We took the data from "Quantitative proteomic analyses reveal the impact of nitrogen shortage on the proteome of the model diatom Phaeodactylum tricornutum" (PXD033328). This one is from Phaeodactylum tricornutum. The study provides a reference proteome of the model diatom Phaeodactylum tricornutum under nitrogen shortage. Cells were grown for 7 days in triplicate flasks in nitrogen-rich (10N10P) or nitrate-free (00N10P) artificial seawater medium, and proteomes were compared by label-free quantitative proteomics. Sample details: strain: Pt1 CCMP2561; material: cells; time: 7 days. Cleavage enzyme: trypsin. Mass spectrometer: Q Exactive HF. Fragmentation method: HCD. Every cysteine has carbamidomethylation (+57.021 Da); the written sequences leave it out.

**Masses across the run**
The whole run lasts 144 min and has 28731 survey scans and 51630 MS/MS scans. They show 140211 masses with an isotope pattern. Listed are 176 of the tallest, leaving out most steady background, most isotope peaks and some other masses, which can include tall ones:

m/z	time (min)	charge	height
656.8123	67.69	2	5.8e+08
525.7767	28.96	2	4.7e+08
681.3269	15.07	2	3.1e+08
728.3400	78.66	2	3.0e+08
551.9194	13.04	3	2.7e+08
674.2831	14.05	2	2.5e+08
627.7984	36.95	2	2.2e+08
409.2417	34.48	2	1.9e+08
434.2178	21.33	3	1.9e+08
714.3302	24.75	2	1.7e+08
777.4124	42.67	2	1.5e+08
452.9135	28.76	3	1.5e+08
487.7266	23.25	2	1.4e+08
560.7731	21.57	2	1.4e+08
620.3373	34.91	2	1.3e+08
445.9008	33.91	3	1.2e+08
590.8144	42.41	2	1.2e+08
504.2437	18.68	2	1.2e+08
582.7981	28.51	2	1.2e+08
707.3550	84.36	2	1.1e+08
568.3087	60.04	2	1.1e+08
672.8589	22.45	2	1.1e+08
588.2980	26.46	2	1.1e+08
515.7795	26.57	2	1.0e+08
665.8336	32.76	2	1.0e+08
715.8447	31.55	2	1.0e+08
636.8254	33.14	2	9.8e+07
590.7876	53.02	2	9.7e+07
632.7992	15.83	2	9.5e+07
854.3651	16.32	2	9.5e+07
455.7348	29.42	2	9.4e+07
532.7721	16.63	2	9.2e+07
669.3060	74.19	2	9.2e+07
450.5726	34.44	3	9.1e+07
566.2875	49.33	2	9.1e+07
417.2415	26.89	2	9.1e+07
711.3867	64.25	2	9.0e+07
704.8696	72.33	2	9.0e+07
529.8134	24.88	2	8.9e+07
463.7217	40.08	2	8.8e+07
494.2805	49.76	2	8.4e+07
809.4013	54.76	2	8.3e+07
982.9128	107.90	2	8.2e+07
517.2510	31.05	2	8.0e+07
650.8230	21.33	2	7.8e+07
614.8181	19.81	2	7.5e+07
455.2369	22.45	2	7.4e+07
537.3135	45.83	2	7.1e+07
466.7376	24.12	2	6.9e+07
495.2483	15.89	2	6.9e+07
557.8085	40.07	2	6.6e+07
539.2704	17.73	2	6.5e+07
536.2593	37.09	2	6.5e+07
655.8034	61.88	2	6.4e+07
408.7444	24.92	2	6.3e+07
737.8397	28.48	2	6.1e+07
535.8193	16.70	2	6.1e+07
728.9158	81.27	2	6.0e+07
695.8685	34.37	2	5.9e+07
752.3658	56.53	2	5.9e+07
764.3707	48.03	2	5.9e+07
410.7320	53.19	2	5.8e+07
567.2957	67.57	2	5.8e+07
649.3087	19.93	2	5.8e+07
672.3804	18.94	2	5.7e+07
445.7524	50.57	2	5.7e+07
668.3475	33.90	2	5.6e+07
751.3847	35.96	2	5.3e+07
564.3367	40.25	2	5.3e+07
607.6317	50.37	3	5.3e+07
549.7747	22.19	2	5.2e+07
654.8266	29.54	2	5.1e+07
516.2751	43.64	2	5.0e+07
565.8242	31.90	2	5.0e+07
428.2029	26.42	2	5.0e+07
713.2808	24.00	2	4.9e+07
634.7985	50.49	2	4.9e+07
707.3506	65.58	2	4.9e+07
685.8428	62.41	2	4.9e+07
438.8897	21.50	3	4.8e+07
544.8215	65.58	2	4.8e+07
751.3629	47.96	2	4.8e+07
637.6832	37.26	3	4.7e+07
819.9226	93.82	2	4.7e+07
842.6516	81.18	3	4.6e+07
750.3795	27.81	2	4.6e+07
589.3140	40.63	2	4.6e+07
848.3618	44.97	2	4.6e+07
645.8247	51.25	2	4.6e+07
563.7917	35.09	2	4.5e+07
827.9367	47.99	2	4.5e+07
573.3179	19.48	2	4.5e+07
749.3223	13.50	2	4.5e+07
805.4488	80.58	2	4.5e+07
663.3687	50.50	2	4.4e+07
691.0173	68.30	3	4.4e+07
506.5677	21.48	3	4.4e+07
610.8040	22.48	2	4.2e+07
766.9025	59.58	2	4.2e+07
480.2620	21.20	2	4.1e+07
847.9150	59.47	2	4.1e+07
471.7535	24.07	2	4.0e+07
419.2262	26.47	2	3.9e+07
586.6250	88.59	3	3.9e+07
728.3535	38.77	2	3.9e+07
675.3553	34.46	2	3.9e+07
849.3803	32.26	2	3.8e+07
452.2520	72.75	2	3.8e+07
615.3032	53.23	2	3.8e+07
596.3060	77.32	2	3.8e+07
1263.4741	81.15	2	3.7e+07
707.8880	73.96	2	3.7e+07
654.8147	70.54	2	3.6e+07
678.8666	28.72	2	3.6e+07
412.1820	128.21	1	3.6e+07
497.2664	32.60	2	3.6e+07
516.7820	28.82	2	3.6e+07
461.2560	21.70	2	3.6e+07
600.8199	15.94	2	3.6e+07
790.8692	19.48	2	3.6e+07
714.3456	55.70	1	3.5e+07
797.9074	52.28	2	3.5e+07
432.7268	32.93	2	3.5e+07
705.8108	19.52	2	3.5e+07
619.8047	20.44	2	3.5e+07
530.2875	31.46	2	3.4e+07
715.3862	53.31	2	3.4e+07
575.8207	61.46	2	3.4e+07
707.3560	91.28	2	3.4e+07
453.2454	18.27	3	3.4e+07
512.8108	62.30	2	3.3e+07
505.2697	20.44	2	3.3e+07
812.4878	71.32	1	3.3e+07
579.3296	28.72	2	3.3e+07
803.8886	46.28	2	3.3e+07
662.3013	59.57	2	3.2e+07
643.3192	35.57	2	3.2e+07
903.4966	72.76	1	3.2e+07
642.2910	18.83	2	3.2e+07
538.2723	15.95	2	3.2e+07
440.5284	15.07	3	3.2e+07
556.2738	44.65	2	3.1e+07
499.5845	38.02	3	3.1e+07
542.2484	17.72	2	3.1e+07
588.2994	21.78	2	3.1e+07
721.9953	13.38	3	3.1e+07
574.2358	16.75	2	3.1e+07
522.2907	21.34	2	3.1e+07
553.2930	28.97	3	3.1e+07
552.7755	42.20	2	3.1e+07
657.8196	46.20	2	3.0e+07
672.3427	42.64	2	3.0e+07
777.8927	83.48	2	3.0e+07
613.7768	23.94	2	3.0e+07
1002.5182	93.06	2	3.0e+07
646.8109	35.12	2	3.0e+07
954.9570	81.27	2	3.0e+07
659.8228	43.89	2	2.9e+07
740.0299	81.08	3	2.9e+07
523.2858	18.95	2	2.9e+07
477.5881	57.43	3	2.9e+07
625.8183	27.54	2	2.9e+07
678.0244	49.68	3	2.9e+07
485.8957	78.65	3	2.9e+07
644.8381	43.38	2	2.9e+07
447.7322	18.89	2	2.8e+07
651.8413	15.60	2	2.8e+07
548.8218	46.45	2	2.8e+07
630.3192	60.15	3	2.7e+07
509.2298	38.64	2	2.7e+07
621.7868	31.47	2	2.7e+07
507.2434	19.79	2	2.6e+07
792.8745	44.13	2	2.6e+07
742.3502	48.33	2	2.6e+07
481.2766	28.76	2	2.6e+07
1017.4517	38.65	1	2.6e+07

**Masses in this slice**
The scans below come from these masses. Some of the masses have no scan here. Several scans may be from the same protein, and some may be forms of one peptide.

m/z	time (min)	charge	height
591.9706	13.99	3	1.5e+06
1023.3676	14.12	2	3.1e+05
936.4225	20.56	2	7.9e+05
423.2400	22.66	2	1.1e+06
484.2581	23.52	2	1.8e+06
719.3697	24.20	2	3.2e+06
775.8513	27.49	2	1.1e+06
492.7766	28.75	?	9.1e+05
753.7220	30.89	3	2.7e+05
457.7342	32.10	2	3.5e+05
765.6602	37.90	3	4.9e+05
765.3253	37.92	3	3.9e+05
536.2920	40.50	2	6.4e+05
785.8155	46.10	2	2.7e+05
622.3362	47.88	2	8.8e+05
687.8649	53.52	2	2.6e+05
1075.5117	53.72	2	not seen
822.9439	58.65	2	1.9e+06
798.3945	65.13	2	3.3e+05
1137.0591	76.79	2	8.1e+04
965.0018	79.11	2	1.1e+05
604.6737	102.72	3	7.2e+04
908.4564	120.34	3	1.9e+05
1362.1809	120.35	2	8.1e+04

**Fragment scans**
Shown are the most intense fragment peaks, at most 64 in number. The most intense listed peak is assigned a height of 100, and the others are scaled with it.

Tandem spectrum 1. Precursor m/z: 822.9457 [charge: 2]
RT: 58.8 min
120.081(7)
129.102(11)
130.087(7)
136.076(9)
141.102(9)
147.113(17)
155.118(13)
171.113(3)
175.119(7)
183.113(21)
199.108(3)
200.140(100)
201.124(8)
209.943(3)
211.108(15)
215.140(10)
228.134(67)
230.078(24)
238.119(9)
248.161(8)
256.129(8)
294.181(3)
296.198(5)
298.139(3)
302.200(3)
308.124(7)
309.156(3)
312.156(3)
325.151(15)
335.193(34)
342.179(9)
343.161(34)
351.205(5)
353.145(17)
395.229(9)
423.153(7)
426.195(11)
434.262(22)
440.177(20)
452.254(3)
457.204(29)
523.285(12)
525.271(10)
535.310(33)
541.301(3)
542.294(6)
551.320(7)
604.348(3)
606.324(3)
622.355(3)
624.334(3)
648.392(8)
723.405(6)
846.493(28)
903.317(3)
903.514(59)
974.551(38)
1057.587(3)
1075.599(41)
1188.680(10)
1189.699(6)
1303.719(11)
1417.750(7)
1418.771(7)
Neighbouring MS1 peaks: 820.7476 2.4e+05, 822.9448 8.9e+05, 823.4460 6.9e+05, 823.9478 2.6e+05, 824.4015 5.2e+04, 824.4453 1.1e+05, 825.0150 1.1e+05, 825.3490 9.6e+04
Candidate peptides:
1. NLNDLTAGPTLTVSTK - 99%
Protein: Aldehyde dehydrogenase (PHATRDRAFT_31906, B7FPN7)
Peak annotations: y_1-H2O = 129.102, y_1-NH3 = 130.087, y_1 = 147.113, internal PT-CO = 171.113, internal TV-H2O = 183.113, internal PT = 199.108, a_2 = 200.140, internal TV = 201.124, b_2-NH3 = 211.108, internal LT = 215.140, b_2 = 228.134, internal ND = 230.078, internal GPT-H2O = 238.119, y_2 = 248.161, internal GPT = 256.129, b_3-NH3 = 325.151, y_3 = 335.193, b_3 = 342.179, internal LND = 343.161, y_4 = 434.262, b_4-NH3 = 440.177, b_4 = 457.204, y_5 = 535.310, y_6 = 648.392, y_8 = 846.493, y_9 = 903.514, y_10 = 974.551, y_11-H2O = 1057.587, y_11 = 1075.599, y_12 = 1188.680, y_13 = 1303.719, y_14 = 1417.750

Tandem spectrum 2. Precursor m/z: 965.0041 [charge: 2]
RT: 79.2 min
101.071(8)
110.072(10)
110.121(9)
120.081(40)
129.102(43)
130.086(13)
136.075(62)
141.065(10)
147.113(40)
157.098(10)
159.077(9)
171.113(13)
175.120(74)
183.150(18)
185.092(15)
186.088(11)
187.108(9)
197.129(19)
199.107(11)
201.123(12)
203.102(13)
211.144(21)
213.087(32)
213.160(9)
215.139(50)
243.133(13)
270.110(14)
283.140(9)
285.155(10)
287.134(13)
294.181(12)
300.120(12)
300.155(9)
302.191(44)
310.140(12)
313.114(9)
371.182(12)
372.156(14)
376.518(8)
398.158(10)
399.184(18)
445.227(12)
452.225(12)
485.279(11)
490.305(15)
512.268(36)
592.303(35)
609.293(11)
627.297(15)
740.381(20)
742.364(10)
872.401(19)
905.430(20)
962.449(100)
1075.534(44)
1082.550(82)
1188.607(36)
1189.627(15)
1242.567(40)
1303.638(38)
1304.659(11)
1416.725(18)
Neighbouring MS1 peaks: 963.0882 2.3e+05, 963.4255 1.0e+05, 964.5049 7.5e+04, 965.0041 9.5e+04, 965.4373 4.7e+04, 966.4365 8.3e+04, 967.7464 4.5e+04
Candidate peptides:
1. LPTEALDLIGPTDAATSSR at M+1 - 99%
Protein: SWIRM domain-containing protein (PTTT1_LOCUS28232, A0A8J9S944)
Peak annotations: y_1 = 175.120, a_2 = 183.150, b_2 = 211.144, b_3-H2O = 294.181, internal ALD = 300.155, internal PTEA = 399.184, b_5 = 512.268, y_6 = 592.303, internal PTEALD = 627.297, b_7 = 740.381, y_9 = 905.430, y_10 = 962.449, y_11 = 1075.534, y_12 = 1188.607, y_13 = 1303.638, y_14 = 1416.725

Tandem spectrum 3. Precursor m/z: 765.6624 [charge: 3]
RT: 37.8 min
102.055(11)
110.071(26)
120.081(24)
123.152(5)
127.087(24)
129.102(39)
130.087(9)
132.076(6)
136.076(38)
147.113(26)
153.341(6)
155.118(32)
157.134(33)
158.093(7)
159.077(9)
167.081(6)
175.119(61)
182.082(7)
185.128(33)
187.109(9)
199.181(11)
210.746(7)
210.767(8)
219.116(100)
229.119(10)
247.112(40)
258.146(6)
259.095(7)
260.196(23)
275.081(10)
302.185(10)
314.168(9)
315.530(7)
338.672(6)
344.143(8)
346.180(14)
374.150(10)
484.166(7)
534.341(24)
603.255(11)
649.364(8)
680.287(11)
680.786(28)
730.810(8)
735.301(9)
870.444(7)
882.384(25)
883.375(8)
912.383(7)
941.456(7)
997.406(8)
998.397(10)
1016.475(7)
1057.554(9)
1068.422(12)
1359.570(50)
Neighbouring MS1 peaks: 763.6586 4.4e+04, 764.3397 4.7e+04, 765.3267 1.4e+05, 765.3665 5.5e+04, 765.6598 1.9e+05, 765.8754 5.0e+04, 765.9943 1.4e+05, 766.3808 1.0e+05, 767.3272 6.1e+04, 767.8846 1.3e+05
Candidate peptides:
1. M(+15.99)VVNCVDTPGHADFCGEVDR at M+1 - 98%
Protein: Tr-type G domain-containing protein (PTTT1_LOCUS16982, A0A8J9S732)
Peak annotations: E immonium = 102.055, H immonium = 110.071, F immonium = 120.081, y_1-NH3 = 158.093, y_1 = 175.119, a_2 = 219.116, internal EV = 229.119, b_2 = 247.112, internal NC = 275.081, internal EVD = 344.143, b_3 = 346.180, internal VNC = 374.150, y_10++ = 603.255, y_12++ = 680.287, y_12++ isotope = 680.786, y_13++ = 730.810, y_6 = 735.301, y_7 = 882.384, y_8 = 997.406, y_9 = 1068.422, y_12 = 1359.570

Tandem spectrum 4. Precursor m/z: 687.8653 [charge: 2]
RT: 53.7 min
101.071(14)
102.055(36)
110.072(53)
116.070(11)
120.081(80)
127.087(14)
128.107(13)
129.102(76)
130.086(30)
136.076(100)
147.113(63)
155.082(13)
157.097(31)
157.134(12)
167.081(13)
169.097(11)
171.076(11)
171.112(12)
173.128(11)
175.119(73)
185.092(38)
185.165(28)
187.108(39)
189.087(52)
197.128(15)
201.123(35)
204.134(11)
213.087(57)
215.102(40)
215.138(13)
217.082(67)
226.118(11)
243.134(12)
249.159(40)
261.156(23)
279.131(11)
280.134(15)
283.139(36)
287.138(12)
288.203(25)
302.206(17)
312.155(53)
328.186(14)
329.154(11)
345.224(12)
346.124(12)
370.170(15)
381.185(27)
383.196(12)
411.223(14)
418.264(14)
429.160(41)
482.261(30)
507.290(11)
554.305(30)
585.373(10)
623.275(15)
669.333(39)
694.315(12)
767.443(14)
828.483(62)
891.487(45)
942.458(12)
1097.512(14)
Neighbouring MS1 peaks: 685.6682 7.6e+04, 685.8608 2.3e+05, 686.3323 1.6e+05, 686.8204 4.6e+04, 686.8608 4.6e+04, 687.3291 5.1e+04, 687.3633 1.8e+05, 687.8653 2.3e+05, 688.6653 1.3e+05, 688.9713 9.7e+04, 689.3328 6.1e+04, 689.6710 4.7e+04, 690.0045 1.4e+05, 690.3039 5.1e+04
Candidate peptides:
1. SEETVPDVVALSK at M+1 - 75%
Protein: SWIRM domain-containing protein (PTTT1_LOCUS28232, A0A8J9S944), if the peptide is right
Peak annotations: E immonium = 102.055, y_1-H2O = 129.102, y_1-NH3 = 130.086, y_1 = 147.113, a_2 = 189.087, b_2 = 217.082, b_3 = 346.124, y_4 = 418.264, b_4-H2O = 429.160, y_8 = 828.483

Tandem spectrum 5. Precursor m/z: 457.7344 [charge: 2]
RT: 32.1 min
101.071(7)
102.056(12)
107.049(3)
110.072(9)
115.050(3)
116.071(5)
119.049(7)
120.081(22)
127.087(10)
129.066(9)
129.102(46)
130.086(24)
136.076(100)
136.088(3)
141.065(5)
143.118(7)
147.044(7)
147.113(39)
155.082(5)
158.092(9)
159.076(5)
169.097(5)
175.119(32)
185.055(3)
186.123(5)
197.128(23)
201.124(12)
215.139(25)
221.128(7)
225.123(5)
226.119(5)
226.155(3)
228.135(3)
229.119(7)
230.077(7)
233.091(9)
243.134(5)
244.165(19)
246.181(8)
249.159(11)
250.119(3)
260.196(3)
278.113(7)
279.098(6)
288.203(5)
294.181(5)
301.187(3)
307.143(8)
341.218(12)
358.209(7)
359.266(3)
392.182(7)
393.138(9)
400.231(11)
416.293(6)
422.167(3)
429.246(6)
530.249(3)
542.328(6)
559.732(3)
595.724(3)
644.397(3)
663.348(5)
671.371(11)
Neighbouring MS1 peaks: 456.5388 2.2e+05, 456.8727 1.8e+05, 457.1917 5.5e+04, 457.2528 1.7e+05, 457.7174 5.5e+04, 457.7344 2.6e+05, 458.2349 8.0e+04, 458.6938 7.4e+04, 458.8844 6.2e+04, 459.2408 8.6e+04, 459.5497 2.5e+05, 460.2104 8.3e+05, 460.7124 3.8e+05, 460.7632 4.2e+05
Candidate peptides:
1. YNYDLVK - 85%
Protein: Prenylcysteine lyase domain-containing protein (PTTT1_LOCUS25448, A0A8J9SMX8)
Peak annotations: y_1-H2O = 129.102, y_1-NH3 = 130.086, Y immonium = 136.076, y_1 = 147.113, y_2 = 246.181, a_2 = 250.119, b_2 = 278.113, y_3 = 359.266, internal YDL = 392.182, internal NYD = 393.138

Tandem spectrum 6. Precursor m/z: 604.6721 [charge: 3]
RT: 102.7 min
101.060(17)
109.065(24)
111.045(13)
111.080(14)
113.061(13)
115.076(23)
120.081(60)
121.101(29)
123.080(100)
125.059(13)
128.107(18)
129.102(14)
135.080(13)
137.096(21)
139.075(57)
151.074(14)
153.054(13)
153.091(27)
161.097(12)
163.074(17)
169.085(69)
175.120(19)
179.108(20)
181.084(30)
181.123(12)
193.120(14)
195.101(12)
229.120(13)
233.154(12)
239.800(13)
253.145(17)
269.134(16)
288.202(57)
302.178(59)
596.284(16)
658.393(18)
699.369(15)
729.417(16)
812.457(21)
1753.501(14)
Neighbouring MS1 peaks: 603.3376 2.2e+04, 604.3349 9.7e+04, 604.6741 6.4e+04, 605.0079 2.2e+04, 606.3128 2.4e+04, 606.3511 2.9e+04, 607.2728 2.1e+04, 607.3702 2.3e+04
Candidate peptides:
1. KEEANVANLLAGVVDLR at M+1 - 70%
Protein: SWIRM domain-containing protein (PTTT1_LOCUS28232, A0A8J9S944), if the peptide is right
Peak annotations: y_1 = 175.120, y_2 = 288.202, y_6 = 658.393, y_7 = 729.417

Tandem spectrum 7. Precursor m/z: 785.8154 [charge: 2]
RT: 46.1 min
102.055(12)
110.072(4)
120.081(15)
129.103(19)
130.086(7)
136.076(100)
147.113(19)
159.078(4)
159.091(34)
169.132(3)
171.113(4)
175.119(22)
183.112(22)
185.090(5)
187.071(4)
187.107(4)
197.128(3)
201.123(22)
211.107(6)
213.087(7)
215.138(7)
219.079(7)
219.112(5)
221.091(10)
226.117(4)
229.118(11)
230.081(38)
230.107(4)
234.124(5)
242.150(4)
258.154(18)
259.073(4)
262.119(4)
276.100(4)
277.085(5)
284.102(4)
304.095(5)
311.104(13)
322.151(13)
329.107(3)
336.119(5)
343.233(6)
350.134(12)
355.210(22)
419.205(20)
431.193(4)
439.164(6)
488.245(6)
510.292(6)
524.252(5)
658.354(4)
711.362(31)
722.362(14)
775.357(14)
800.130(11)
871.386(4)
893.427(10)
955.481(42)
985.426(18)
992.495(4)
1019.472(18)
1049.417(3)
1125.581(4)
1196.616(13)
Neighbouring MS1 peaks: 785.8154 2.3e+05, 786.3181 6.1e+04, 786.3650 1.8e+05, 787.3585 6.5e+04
Candidate peptides:
1. DGYWNCPCVPM(+15.99)R - 65%
Protein: ferredoxin:thioredoxin reductase (FtrB, B7FYD7), if the peptide is right
Peak annotations: Y immonium = 136.076, W immonium = 159.091, y_1 = 175.119, y_2-CH4SO = 258.154, y_2 = 322.151, b_3 = 336.119, y_3-CH4SO = 355.210, y_3 = 419.205, y_6-CH4SO = 711.362, y_6 = 775.357, y_7-CH4SO = 871.386, y_8-CH4SO = 985.426

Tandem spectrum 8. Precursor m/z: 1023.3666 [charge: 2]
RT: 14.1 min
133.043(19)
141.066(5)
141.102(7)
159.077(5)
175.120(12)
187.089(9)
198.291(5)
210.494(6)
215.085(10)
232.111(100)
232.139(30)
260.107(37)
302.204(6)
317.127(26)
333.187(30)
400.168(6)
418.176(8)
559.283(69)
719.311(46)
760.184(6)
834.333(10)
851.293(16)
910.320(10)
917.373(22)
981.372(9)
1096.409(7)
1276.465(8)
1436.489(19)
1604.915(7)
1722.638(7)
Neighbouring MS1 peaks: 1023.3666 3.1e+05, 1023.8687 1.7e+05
Candidate peptides:
1. CVGTQCDEDM(+15.99)DCPETGR - 99%
Protein: Fungal lipase-type domain-containing protein (PHATRDRAFT_47650, B7G4E7)
Peak annotations: a_1 = 133.043, internal GT-H2O = 141.066, internal GT = 159.077, y_1 = 175.120, a_2 = 232.111, y_2 = 232.139, b_2 = 260.107, b_3 = 317.127, y_3 = 333.187, b_4-H2O = 400.168, b_4 = 418.176, y_5 = 559.283, y_6 = 719.311, y_7 = 834.333, y_8-CH4SO = 917.373, y_8 = 981.372, y_9 = 1096.409, y_11-CH4SO = 1276.465, y_15-CH4SO = 1722.638

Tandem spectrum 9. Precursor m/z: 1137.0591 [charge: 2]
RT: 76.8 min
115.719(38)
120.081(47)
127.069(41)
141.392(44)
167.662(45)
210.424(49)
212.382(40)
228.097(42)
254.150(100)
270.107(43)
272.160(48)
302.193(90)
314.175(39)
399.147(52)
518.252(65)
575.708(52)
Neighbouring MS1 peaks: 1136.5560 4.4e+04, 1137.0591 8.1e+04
Candidate peptides: no confident match

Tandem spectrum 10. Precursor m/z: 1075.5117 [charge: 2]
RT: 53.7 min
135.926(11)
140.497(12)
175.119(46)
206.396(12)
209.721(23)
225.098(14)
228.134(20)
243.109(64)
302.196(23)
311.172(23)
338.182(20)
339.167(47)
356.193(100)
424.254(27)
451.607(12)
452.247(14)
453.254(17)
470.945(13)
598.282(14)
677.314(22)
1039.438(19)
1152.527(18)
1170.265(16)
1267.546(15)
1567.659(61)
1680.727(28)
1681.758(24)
Candidate peptides:
1. QNLILGNEDICTTTGSQER at M+1 - 99%
Protein: Fungal lipase-type domain-containing protein (PHATRDRAFT_47650, B7G4E7)
Peak annotations: y_1 = 175.119, b_2-H2O = 225.098, internal NL = 228.134, b_2 = 243.109, b_3-H2O = 338.182, b_3-NH3 = 339.167, b_3 = 356.193, b_4-NH3 = 452.247, y_6 = 677.314, y_9 = 1039.438, y_10 = 1152.527, y_11 = 1267.546, y_14 = 1567.659, y_15 = 1680.727

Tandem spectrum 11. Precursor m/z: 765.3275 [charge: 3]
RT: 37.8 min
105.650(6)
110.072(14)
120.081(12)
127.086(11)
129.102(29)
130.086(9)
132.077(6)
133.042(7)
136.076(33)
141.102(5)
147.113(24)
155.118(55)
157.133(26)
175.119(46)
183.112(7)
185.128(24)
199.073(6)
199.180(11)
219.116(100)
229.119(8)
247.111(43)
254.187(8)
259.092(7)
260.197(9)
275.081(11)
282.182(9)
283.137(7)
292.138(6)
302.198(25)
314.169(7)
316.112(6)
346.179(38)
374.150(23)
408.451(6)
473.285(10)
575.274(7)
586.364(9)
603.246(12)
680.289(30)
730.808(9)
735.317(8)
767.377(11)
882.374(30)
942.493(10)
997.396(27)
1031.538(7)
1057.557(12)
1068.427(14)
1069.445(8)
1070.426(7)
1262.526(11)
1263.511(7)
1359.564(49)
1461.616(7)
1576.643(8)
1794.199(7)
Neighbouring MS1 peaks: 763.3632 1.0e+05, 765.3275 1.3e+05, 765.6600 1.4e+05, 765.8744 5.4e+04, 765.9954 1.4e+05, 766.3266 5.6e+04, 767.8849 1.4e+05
Candidate peptides:
1. M(+15.99)VVNCVDTPGHADFCGEVDR - 99%
Protein: Tr-type G domain-containing protein (PTTT1_LOCUS16982, A0A8J9S732)
Peak annotations: H immonium = 110.072, F immonium = 120.081, C(cam) immonium = 133.042, y_1 = 175.119, b_2-CH4SO = 183.112, a_2 = 219.116, internal EV = 229.119, b_2 = 247.111, internal NC = 275.081, b_3-CH4SO = 282.182, internal PGH = 292.138, b_3 = 346.179, internal VNC = 374.150, y_5 = 575.274, y_10++ = 603.246, y_12++ = 680.289, y_13++ = 730.808, y_6 = 735.317, y_7 = 882.374, y_8 = 997.396, y_9 = 1068.427, y_11 = 1262.526, y_12 = 1359.564

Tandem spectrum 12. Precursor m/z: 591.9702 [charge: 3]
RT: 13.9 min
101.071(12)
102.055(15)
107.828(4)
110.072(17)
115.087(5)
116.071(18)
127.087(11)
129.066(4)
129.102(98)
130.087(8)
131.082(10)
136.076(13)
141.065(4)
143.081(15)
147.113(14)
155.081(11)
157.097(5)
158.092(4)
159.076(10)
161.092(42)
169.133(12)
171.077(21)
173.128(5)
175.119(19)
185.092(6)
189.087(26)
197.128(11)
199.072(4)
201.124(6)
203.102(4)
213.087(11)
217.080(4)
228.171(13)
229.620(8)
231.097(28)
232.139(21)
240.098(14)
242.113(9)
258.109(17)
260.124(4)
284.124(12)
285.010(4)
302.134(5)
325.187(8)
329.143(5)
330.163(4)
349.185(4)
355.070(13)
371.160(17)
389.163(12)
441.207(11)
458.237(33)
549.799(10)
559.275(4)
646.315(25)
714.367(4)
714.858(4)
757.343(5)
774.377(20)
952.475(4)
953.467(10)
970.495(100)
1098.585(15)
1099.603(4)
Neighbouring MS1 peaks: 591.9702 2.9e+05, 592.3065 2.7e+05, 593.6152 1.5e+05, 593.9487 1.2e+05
Candidate peptides:
1. TSSATEVKPVQSTPEGR - 99%
Protein: SWIRM domain-containing protein (PTTT1_LOCUS28232, A0A8J9S944)
Peak annotations: Q immonium = 101.071, E immonium = 102.055, internal SA-CO = 131.082, internal SA-H2O = 141.065, y_1-NH3 = 158.092, internal SA = 159.076, a_2 = 161.092, internal PV-CO = 169.133, b_2-H2O = 171.077, y_1 = 175.119, b_2 = 189.087, internal PV = 197.128, internal TE-CO = 203.102, internal TE-H2O = 213.087, internal VK = 228.171, y_4++ = 229.620, internal TE = 231.097, y_2 = 232.139, internal SAT-H2O = 242.113, b_3-H2O = 258.109, internal SAT = 260.124, internal PEG = 284.124, internal ATE = 302.134, internal PVQ = 325.187, b_4-H2O = 329.143, internal TEV = 330.163, internal SATE = 389.163, y_4-NH3 = 441.207, y_4 = 458.237, y_10++ = 549.799, y_5 = 559.275, y_6 = 646.315, y_13++ = 714.367, y_7-NH3 = 757.343, y_7 = 774.377, y_9-H2O = 952.475, y_9-NH3 = 953.467, y_9 = 970.495, y_10 = 1098.585

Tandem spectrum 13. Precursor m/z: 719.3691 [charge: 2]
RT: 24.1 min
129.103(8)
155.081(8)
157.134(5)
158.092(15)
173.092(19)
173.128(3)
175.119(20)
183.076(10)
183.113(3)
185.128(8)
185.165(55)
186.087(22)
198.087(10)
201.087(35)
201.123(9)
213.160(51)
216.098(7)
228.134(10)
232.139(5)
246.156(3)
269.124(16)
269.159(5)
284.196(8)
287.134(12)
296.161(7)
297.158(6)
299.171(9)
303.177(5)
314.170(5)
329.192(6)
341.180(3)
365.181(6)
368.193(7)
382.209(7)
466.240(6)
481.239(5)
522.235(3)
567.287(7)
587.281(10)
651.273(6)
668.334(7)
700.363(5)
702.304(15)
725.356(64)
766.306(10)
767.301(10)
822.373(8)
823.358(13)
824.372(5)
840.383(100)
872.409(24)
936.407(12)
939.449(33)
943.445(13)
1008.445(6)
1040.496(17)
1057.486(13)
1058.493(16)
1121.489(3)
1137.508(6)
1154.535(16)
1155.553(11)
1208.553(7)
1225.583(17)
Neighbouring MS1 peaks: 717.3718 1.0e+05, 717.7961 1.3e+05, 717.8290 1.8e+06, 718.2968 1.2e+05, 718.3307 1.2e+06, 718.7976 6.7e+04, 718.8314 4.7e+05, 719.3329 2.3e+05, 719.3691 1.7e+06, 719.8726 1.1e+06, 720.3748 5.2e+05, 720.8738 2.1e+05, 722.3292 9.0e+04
Candidate peptides:
1. VLANTVN(+0.98)GTTYAGR - 99%
Protein: Aldehyde dehydrogenase (PHATRDRAFT_31906, B7FPN7)
Peak annotations: internal LA-CO = 157.134, y_1-NH3 = 158.092, internal TV-CO = 173.128, y_1 = 175.119, internal TV-H2O = 183.113, internal LA = 185.128, a_2 = 185.165, internal AN = 186.087, internal NT-H2O = 198.087, internal TV = 201.123, b_2 = 213.160, internal NT = 216.098, y_2 = 232.139, internal ANT-H2O = 269.124, b_3 = 284.196, internal ANT = 287.134, internal LAN = 299.171, y_3 = 303.177, y_4 = 466.240, y_5 = 567.287, y_6 = 668.334, y_7 = 725.356, y_8-H2O = 822.373, y_8-NH3 = 823.358, y_8 = 840.383, y_9 = 939.449, y_10 = 1040.496, y_11-NH3 = 1137.508, y_11 = 1154.535, y_12-NH3 = 1208.553, y_12 = 1225.583

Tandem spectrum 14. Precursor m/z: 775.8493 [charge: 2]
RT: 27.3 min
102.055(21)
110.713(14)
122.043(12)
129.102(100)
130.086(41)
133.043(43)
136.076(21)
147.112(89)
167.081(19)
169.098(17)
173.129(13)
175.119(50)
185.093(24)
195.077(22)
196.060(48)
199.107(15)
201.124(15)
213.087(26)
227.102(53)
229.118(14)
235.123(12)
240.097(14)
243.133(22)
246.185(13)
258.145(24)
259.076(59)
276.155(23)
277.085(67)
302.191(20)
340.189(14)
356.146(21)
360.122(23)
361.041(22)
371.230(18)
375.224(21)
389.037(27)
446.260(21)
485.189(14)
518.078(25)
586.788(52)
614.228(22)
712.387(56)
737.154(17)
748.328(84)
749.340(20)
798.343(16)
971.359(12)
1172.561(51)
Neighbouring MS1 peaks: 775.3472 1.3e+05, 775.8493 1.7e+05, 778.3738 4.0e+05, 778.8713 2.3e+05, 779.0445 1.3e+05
Candidate peptides:
1. EM(+15.99)TPEEEEIAVEK at M+1 - 99%
Protein: ferredoxin:thioredoxin reductase (FtrB, B7FYD7)
Peak annotations: a_1 = 102.055, y_1-H2O = 129.102, y_1-NH3 = 130.086, y_1 = 147.112, b_2-CH4SO = 213.087, y_2-H2O = 258.145, b_2-H2O = 259.076, y_2 = 276.155, b_2 = 277.085, internal PEE = 356.146, b_3-H2O = 360.122, y_3 = 375.224, y_4 = 446.260, internal PEEE = 485.189, y_10++ = 586.788, internal PEEEE = 614.228, y_10 = 1172.561

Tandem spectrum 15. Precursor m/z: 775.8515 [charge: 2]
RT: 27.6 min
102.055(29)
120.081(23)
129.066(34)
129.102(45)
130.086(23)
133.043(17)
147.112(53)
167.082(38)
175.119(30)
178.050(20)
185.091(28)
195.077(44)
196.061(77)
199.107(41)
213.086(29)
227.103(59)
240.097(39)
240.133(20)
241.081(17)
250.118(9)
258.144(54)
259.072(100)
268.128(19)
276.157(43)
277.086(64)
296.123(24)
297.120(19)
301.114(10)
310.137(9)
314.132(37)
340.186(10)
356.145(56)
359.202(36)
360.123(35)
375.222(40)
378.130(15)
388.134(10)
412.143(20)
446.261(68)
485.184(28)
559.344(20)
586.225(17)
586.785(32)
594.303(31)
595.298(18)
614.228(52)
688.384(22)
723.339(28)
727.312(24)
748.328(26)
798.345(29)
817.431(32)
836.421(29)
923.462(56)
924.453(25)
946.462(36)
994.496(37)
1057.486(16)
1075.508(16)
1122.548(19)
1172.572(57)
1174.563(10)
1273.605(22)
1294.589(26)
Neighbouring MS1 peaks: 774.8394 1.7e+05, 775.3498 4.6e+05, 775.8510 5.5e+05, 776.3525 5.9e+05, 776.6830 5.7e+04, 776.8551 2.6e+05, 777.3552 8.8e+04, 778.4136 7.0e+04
Candidate peptides:
1. EM(+15.99)TPEEEEIAVEK at M+1 - 99%
Protein: ferredoxin:thioredoxin reductase (FtrB, B7FYD7)
Peak annotations: a_1 = 102.055, y_1-H2O = 129.102, y_1-NH3 = 130.086, y_1 = 147.112, b_2-CH4SO = 213.086, y_2-H2O = 258.144, b_2-H2O = 259.072, y_2 = 276.157, b_2 = 277.086, b_3-CH4SO = 314.132, internal PEE = 356.145, b_3-H2O = 360.123, y_3 = 375.222, b_3 = 378.130, internal EEE = 388.134, y_4 = 446.261, internal PEEE = 485.184, y_5 = 559.344, b_5-H2O = 586.225, y_10++ = 586.785, internal PEEEE = 614.228, y_6 = 688.384, internal PEEEEI = 727.312, y_7 = 817.431, y_8 = 946.462, y_9-H2O = 1057.486, y_9 = 1075.508, y_10 = 1172.572, y_11 = 1273.605

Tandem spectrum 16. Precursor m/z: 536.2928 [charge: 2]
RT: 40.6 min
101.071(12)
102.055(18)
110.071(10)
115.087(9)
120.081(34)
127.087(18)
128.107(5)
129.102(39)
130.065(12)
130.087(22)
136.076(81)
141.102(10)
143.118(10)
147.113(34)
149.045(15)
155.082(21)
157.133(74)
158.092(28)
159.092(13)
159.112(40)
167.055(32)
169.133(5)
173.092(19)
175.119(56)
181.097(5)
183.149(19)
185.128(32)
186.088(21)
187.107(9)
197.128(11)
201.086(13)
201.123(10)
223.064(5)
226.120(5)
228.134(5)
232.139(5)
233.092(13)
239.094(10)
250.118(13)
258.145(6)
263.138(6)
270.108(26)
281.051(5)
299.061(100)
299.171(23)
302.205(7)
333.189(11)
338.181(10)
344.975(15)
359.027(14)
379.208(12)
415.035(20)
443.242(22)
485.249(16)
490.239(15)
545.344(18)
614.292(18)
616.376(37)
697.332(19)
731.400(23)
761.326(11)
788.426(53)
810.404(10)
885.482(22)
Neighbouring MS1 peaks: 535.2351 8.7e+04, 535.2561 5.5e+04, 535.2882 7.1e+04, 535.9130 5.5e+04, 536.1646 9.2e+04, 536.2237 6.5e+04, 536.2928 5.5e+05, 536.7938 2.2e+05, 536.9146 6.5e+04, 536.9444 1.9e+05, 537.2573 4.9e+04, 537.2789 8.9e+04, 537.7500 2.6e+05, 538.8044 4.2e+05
Candidate peptides:
1. SVPGDAGSLLR - 99%
Protein: SWIRM domain-containing protein (PTTT1_LOCUS28232, A0A8J9S944)
Peak annotations: y_1-NH3 = 158.092, a_2 = 159.112, y_1 = 175.119, b_2 = 187.107, internal GSL = 258.145, internal PGD = 270.108, y_9++ = 443.242, y_5 = 545.344, y_6 = 616.376, y_7 = 731.400, y_8 = 788.426, y_9 = 885.482

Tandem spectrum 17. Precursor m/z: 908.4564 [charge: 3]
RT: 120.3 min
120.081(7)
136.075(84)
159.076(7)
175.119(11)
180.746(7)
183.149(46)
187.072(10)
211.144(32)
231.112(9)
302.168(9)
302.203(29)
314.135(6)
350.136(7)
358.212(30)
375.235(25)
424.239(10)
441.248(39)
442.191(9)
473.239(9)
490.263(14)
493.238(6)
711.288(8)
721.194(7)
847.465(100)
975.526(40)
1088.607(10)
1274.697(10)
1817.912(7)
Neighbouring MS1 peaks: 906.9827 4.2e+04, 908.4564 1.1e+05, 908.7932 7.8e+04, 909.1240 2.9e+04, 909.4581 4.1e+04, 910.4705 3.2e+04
Candidate peptides:
1. DAYPIFTVPDTQTGEIQPFLDSLR - 90%
Protein: Aldehyde dehydrogenase (PHATRDRAFT_31906, B7FPN7)
Peak annotations: F immonium = 120.081, Y immonium = 136.075, a_2 = 159.076, y_1 = 175.119, internal PI-CO = 183.149, b_2 = 187.072, internal PI = 211.144, internal PDT = 314.135, b_3 = 350.136, y_3-NH3 = 358.212, y_3 = 375.235, y_7++ = 424.239, internal PDTQ = 442.191, y_4-NH3 = 473.239, y_4 = 490.263, y_7 = 847.465, y_8 = 975.526, y_9 = 1088.607

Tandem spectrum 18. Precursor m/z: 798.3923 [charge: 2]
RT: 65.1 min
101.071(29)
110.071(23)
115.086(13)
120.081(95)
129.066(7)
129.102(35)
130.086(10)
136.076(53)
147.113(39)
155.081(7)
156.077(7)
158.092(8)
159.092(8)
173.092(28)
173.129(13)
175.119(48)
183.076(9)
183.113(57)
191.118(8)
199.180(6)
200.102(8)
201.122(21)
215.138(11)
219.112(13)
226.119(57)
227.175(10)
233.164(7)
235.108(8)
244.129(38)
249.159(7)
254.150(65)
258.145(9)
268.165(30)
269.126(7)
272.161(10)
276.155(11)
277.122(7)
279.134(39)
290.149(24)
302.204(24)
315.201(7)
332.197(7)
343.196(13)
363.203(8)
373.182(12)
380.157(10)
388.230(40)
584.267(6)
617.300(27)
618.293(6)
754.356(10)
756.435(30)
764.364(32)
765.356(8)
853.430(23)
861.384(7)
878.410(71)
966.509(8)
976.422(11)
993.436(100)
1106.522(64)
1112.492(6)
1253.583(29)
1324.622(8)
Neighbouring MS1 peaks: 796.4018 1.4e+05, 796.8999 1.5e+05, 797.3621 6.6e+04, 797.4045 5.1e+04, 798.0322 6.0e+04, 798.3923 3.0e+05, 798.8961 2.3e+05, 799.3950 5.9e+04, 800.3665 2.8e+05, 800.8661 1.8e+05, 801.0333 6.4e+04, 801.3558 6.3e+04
Candidate peptides:
1. VTAAFLN(+0.98)NFGGDNVR - 99%
Protein: Aldehyde dehydrogenase (PHATRDRAFT_31906, B7FPN7)
Peak annotations: F immonium = 120.081, internal TA-H2O = 155.081, y_1-NH3 = 158.092, internal TA = 173.092, a_2 = 173.129, y_1 = 175.119, b_2-H2O = 183.113, internal AF-CO = 191.118, b_2 = 201.122, internal AF = 219.112, internal TAA-H2O = 226.119, internal TAA = 244.129, b_3-H2O = 254.150, b_3 = 272.161, internal AAF = 290.149, a_4 = 315.201, internal AFL = 332.197, b_4 = 343.196, y_3 = 388.230, y_6 = 617.300, y_11-H2O++ = 618.293, y_7 = 764.364, y_8-NH3 = 861.384, y_8 = 878.410, y_9-NH3 = 976.422, y_9 = 993.436, y_10 = 1106.522, y_11 = 1253.583, y_12 = 1324.622

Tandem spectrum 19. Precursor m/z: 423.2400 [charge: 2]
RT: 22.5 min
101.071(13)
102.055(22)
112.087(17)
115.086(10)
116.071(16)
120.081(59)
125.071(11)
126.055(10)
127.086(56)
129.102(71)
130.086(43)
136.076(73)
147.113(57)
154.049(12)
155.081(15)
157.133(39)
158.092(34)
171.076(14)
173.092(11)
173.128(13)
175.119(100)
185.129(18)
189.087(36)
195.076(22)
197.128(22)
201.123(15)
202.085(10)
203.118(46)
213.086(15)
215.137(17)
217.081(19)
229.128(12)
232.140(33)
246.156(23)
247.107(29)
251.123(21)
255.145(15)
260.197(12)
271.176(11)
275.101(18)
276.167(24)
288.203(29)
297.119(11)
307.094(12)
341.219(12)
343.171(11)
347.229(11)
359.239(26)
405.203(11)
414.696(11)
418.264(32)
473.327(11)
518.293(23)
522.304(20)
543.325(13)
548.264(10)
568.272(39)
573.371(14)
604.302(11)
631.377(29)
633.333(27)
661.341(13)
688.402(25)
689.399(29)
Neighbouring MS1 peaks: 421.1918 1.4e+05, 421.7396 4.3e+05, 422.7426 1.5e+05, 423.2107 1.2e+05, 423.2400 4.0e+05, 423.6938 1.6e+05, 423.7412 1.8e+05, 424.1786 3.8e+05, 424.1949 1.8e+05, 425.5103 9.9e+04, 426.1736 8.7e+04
Candidate peptides:
1. QDAIASLK - 95%
Protein: Enoyl-CoA delta isomerase 1, mitochondrial (PHATRDRAFT_18064, B7FRZ1)
Peak annotations: a_1 = 101.071, y_1-H2O = 129.102, y_1-NH3 = 130.086, y_1 = 147.113, y_4-NH3++ = 201.123, y_2 = 260.197, b_3-H2O = 297.119, y_3 = 347.229, y_4 = 418.264, b_6-H2O = 568.272

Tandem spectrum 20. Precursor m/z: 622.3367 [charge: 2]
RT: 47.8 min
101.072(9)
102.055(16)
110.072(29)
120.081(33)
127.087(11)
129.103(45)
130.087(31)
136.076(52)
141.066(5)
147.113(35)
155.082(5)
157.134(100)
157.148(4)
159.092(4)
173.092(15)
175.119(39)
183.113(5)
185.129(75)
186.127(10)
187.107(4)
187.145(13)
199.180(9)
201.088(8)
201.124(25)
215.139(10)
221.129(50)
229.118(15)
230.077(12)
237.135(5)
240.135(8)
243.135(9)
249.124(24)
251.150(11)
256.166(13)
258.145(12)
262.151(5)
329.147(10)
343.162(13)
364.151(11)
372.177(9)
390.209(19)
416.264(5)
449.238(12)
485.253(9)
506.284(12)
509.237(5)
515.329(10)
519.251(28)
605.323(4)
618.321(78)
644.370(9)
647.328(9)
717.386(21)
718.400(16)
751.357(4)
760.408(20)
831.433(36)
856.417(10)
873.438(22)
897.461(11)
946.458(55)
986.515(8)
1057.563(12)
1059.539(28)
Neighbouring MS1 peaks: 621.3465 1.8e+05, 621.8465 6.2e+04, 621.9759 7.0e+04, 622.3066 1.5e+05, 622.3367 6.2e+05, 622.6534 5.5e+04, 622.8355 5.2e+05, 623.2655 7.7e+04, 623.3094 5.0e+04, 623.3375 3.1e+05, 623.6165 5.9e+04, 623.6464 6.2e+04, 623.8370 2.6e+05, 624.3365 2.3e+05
Candidate peptides:
1. ALLDNVVEQSR - 99%
Protein: SWIRM domain-containing protein (PTTT1_LOCUS28232, A0A8J9S944)
Peak annotations: Q immonium = 101.072, E immonium = 102.055, a_2 = 157.134, y_1 = 175.119, b_2 = 185.129, y_2 = 262.151, internal DNV = 329.147, internal LDN = 343.162, y_3 = 390.209, y_4 = 519.251, y_5 = 618.321, y_6 = 717.386, y_7 = 831.433, y_8 = 946.458, y_9 = 1059.539

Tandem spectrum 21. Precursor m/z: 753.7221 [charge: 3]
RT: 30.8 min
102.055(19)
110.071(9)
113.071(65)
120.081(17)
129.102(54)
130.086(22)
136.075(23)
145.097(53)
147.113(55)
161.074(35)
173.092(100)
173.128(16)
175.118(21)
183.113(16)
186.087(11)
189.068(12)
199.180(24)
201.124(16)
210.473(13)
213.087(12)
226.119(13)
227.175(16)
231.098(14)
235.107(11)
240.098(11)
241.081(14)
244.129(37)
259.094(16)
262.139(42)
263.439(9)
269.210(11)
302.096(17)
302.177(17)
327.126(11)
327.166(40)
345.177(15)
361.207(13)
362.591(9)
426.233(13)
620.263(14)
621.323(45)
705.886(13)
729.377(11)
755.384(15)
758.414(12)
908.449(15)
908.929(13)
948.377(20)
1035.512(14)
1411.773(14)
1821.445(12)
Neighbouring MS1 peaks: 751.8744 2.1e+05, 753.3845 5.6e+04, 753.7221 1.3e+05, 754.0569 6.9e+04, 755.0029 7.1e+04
Candidate peptides:
1. TAATVTSSEPVATHSSVVATVDK at M+1 - 90%
Protein: SWIRM domain-containing protein (PTTT1_LOCUS28232, A0A8J9S944)
Peak annotations: E immonium = 102.055, H immonium = 110.071, y_1-H2O = 129.102, y_1-NH3 = 130.086, a_2 = 145.097, y_1 = 147.113, b_2 = 173.092, b_3-H2O = 226.119, b_3 = 244.129, y_2 = 262.139, b_4-H2O = 327.166, b_4 = 345.177, y_3 = 361.207, b_5-H2O = 426.233, y_14++ = 705.886

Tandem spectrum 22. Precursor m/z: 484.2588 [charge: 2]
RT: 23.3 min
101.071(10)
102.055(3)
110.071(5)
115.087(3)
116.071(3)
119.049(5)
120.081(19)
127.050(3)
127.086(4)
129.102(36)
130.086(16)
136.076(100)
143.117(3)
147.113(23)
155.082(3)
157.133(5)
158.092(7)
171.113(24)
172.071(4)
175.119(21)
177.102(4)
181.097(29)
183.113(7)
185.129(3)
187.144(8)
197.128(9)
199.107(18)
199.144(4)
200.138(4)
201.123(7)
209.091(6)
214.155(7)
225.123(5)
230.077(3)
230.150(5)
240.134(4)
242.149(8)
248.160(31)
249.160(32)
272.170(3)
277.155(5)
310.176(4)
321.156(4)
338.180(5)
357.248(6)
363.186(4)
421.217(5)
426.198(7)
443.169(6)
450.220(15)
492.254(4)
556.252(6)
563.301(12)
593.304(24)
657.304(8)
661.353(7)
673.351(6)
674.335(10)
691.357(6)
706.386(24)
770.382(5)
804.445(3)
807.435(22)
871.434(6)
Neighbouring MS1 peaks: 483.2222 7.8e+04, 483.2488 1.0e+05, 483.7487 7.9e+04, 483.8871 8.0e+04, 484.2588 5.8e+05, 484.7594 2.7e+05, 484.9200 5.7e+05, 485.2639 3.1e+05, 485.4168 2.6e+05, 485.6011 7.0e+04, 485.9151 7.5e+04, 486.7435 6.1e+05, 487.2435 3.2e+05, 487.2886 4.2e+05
Candidate peptides:
1. YLQISDTK - 99%
Protein: ferredoxin:thioredoxin reductase (FtrB, B7FYD7)
Peak annotations: Q immonium = 101.071, y_1-H2O = 129.102, y_1-NH3 = 130.086, Y immonium = 136.076, y_1 = 147.113, y_2-H2O = 230.150, y_2 = 248.160, a_2 = 249.160, b_2 = 277.155, y_3 = 363.186, y_4 = 450.220, y_5 = 563.301, y_6-H2O = 673.351, y_6-NH3 = 674.335, y_6 = 691.357, y_7 = 804.445

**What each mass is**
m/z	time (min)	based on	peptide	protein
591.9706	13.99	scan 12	TSSATEVKPVQSTPEGR	SWIRM domain-containing protein (A0A8J9S944)
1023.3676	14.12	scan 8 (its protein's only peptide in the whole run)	CVGTQCDEDM(+15.99)DCPETGR	Fungal lipase-type domain-containing protein (B7G4E7) (rests on one peptide)
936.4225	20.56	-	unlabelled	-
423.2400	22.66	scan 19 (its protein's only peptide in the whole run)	QDAIASLK	Enoyl-CoA delta isomerase 1, mitochondrial (B7FRZ1) (rests on one peptide)
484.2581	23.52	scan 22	YLQISDTK	FtrB
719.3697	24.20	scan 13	VLANTVN(+0.98)GTTYAGR	Aldehyde dehydrogenase (B7FPN7)
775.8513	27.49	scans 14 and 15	EM(+15.99)TPEEEEIAVEK at M+1	FtrB
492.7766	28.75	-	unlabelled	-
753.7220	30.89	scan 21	TAATVTSSEPVATHSSVVATVDK at M+1	SWIRM domain-containing protein (A0A8J9S944)
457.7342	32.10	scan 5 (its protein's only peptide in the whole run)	YNYDLVK	Prenylcysteine lyase domain-containing protein (A0A8J9SMX8) (rests on one peptide)
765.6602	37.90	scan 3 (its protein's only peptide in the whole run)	M(+15.99)VVNCVDTPGHADFCGEVDR at M+1	Tr-type G domain-containing protein (A0A8J9S732) (rests on one peptide)
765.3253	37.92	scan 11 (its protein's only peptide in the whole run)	M(+15.99)VVNCVDTPGHADFCGEVDR	Tr-type G domain-containing protein (A0A8J9S732) (rests on one peptide)
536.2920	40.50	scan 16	SVPGDAGSLLR	SWIRM domain-containing protein (A0A8J9S944)
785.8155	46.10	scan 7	DGYWNCPCVPM(+15.99)R (uncertain)	FtrB, if the peptide is right
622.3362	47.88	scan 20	ALLDNVVEQSR	SWIRM domain-containing protein (A0A8J9S944)
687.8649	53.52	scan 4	SEETVPDVVALSK at M+1 (uncertain)	SWIRM domain-containing protein (A0A8J9S944), if the peptide is right
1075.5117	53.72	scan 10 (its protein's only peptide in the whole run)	QNLILGNEDICTTTGSQER at M+1	Fungal lipase-type domain-containing protein (B7G4E7) (rests on one peptide)
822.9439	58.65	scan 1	NLNDLTAGPTLTVSTK	Aldehyde dehydrogenase (B7FPN7)
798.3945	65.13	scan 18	VTAAFLN(+0.98)NFGGDNVR	Aldehyde dehydrogenase (B7FPN7)
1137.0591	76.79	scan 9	unlabelled	-
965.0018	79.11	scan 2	LPTEALDLIGPTDAATSSR at M+1	SWIRM domain-containing protein (A0A8J9S944)
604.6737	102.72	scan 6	KEEANVANLLAGVVDLR at M+1 (uncertain)	SWIRM domain-containing protein (A0A8J9S944), if the peptide is right
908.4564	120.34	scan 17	DAYPIFTVPDTQTGEIQPFLDSLR	Aldehyde dehydrogenase (B7FPN7)
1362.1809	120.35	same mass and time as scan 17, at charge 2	DAYPIFTVPDTQTGEIQPFLDSLR	Aldehyde dehydrogenase (B7FPN7)

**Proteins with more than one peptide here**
- Scans 1, 13, 17 and 18: 4 peptides of Aldehyde dehydrogenase (PHATRDRAFT_31906, B7FPN7). These scans cover residues 72-95, 156-170, 362-377 and 482-495 of its 551 residues.
- Scans 2, 12, 16, 20 and 21: 5 peptides of SWIRM domain-containing protein (PTTT1_LOCUS28232, A0A8J9S944). These scans cover residues 65-83, 171-193, 297-313, 420-430 and 473-483 of its 674 residues. Scans 4 and 6 may belong here too.
- Scans 8 and 10: 2 peptides of Fungal lipase-type domain-containing protein (PHATRDRAFT_47650, B7G4E7). These scans cover residues 1091-1109 and 1326-1342 of its 1517 residues.
- Scans 14, 15 and 22: 2 peptides of ferredoxin:thioredoxin reductase (FtrB, B7FYD7). These scans cover residues 39-51 and 63-70 of its 160 residues. Scan 7 may belong here too.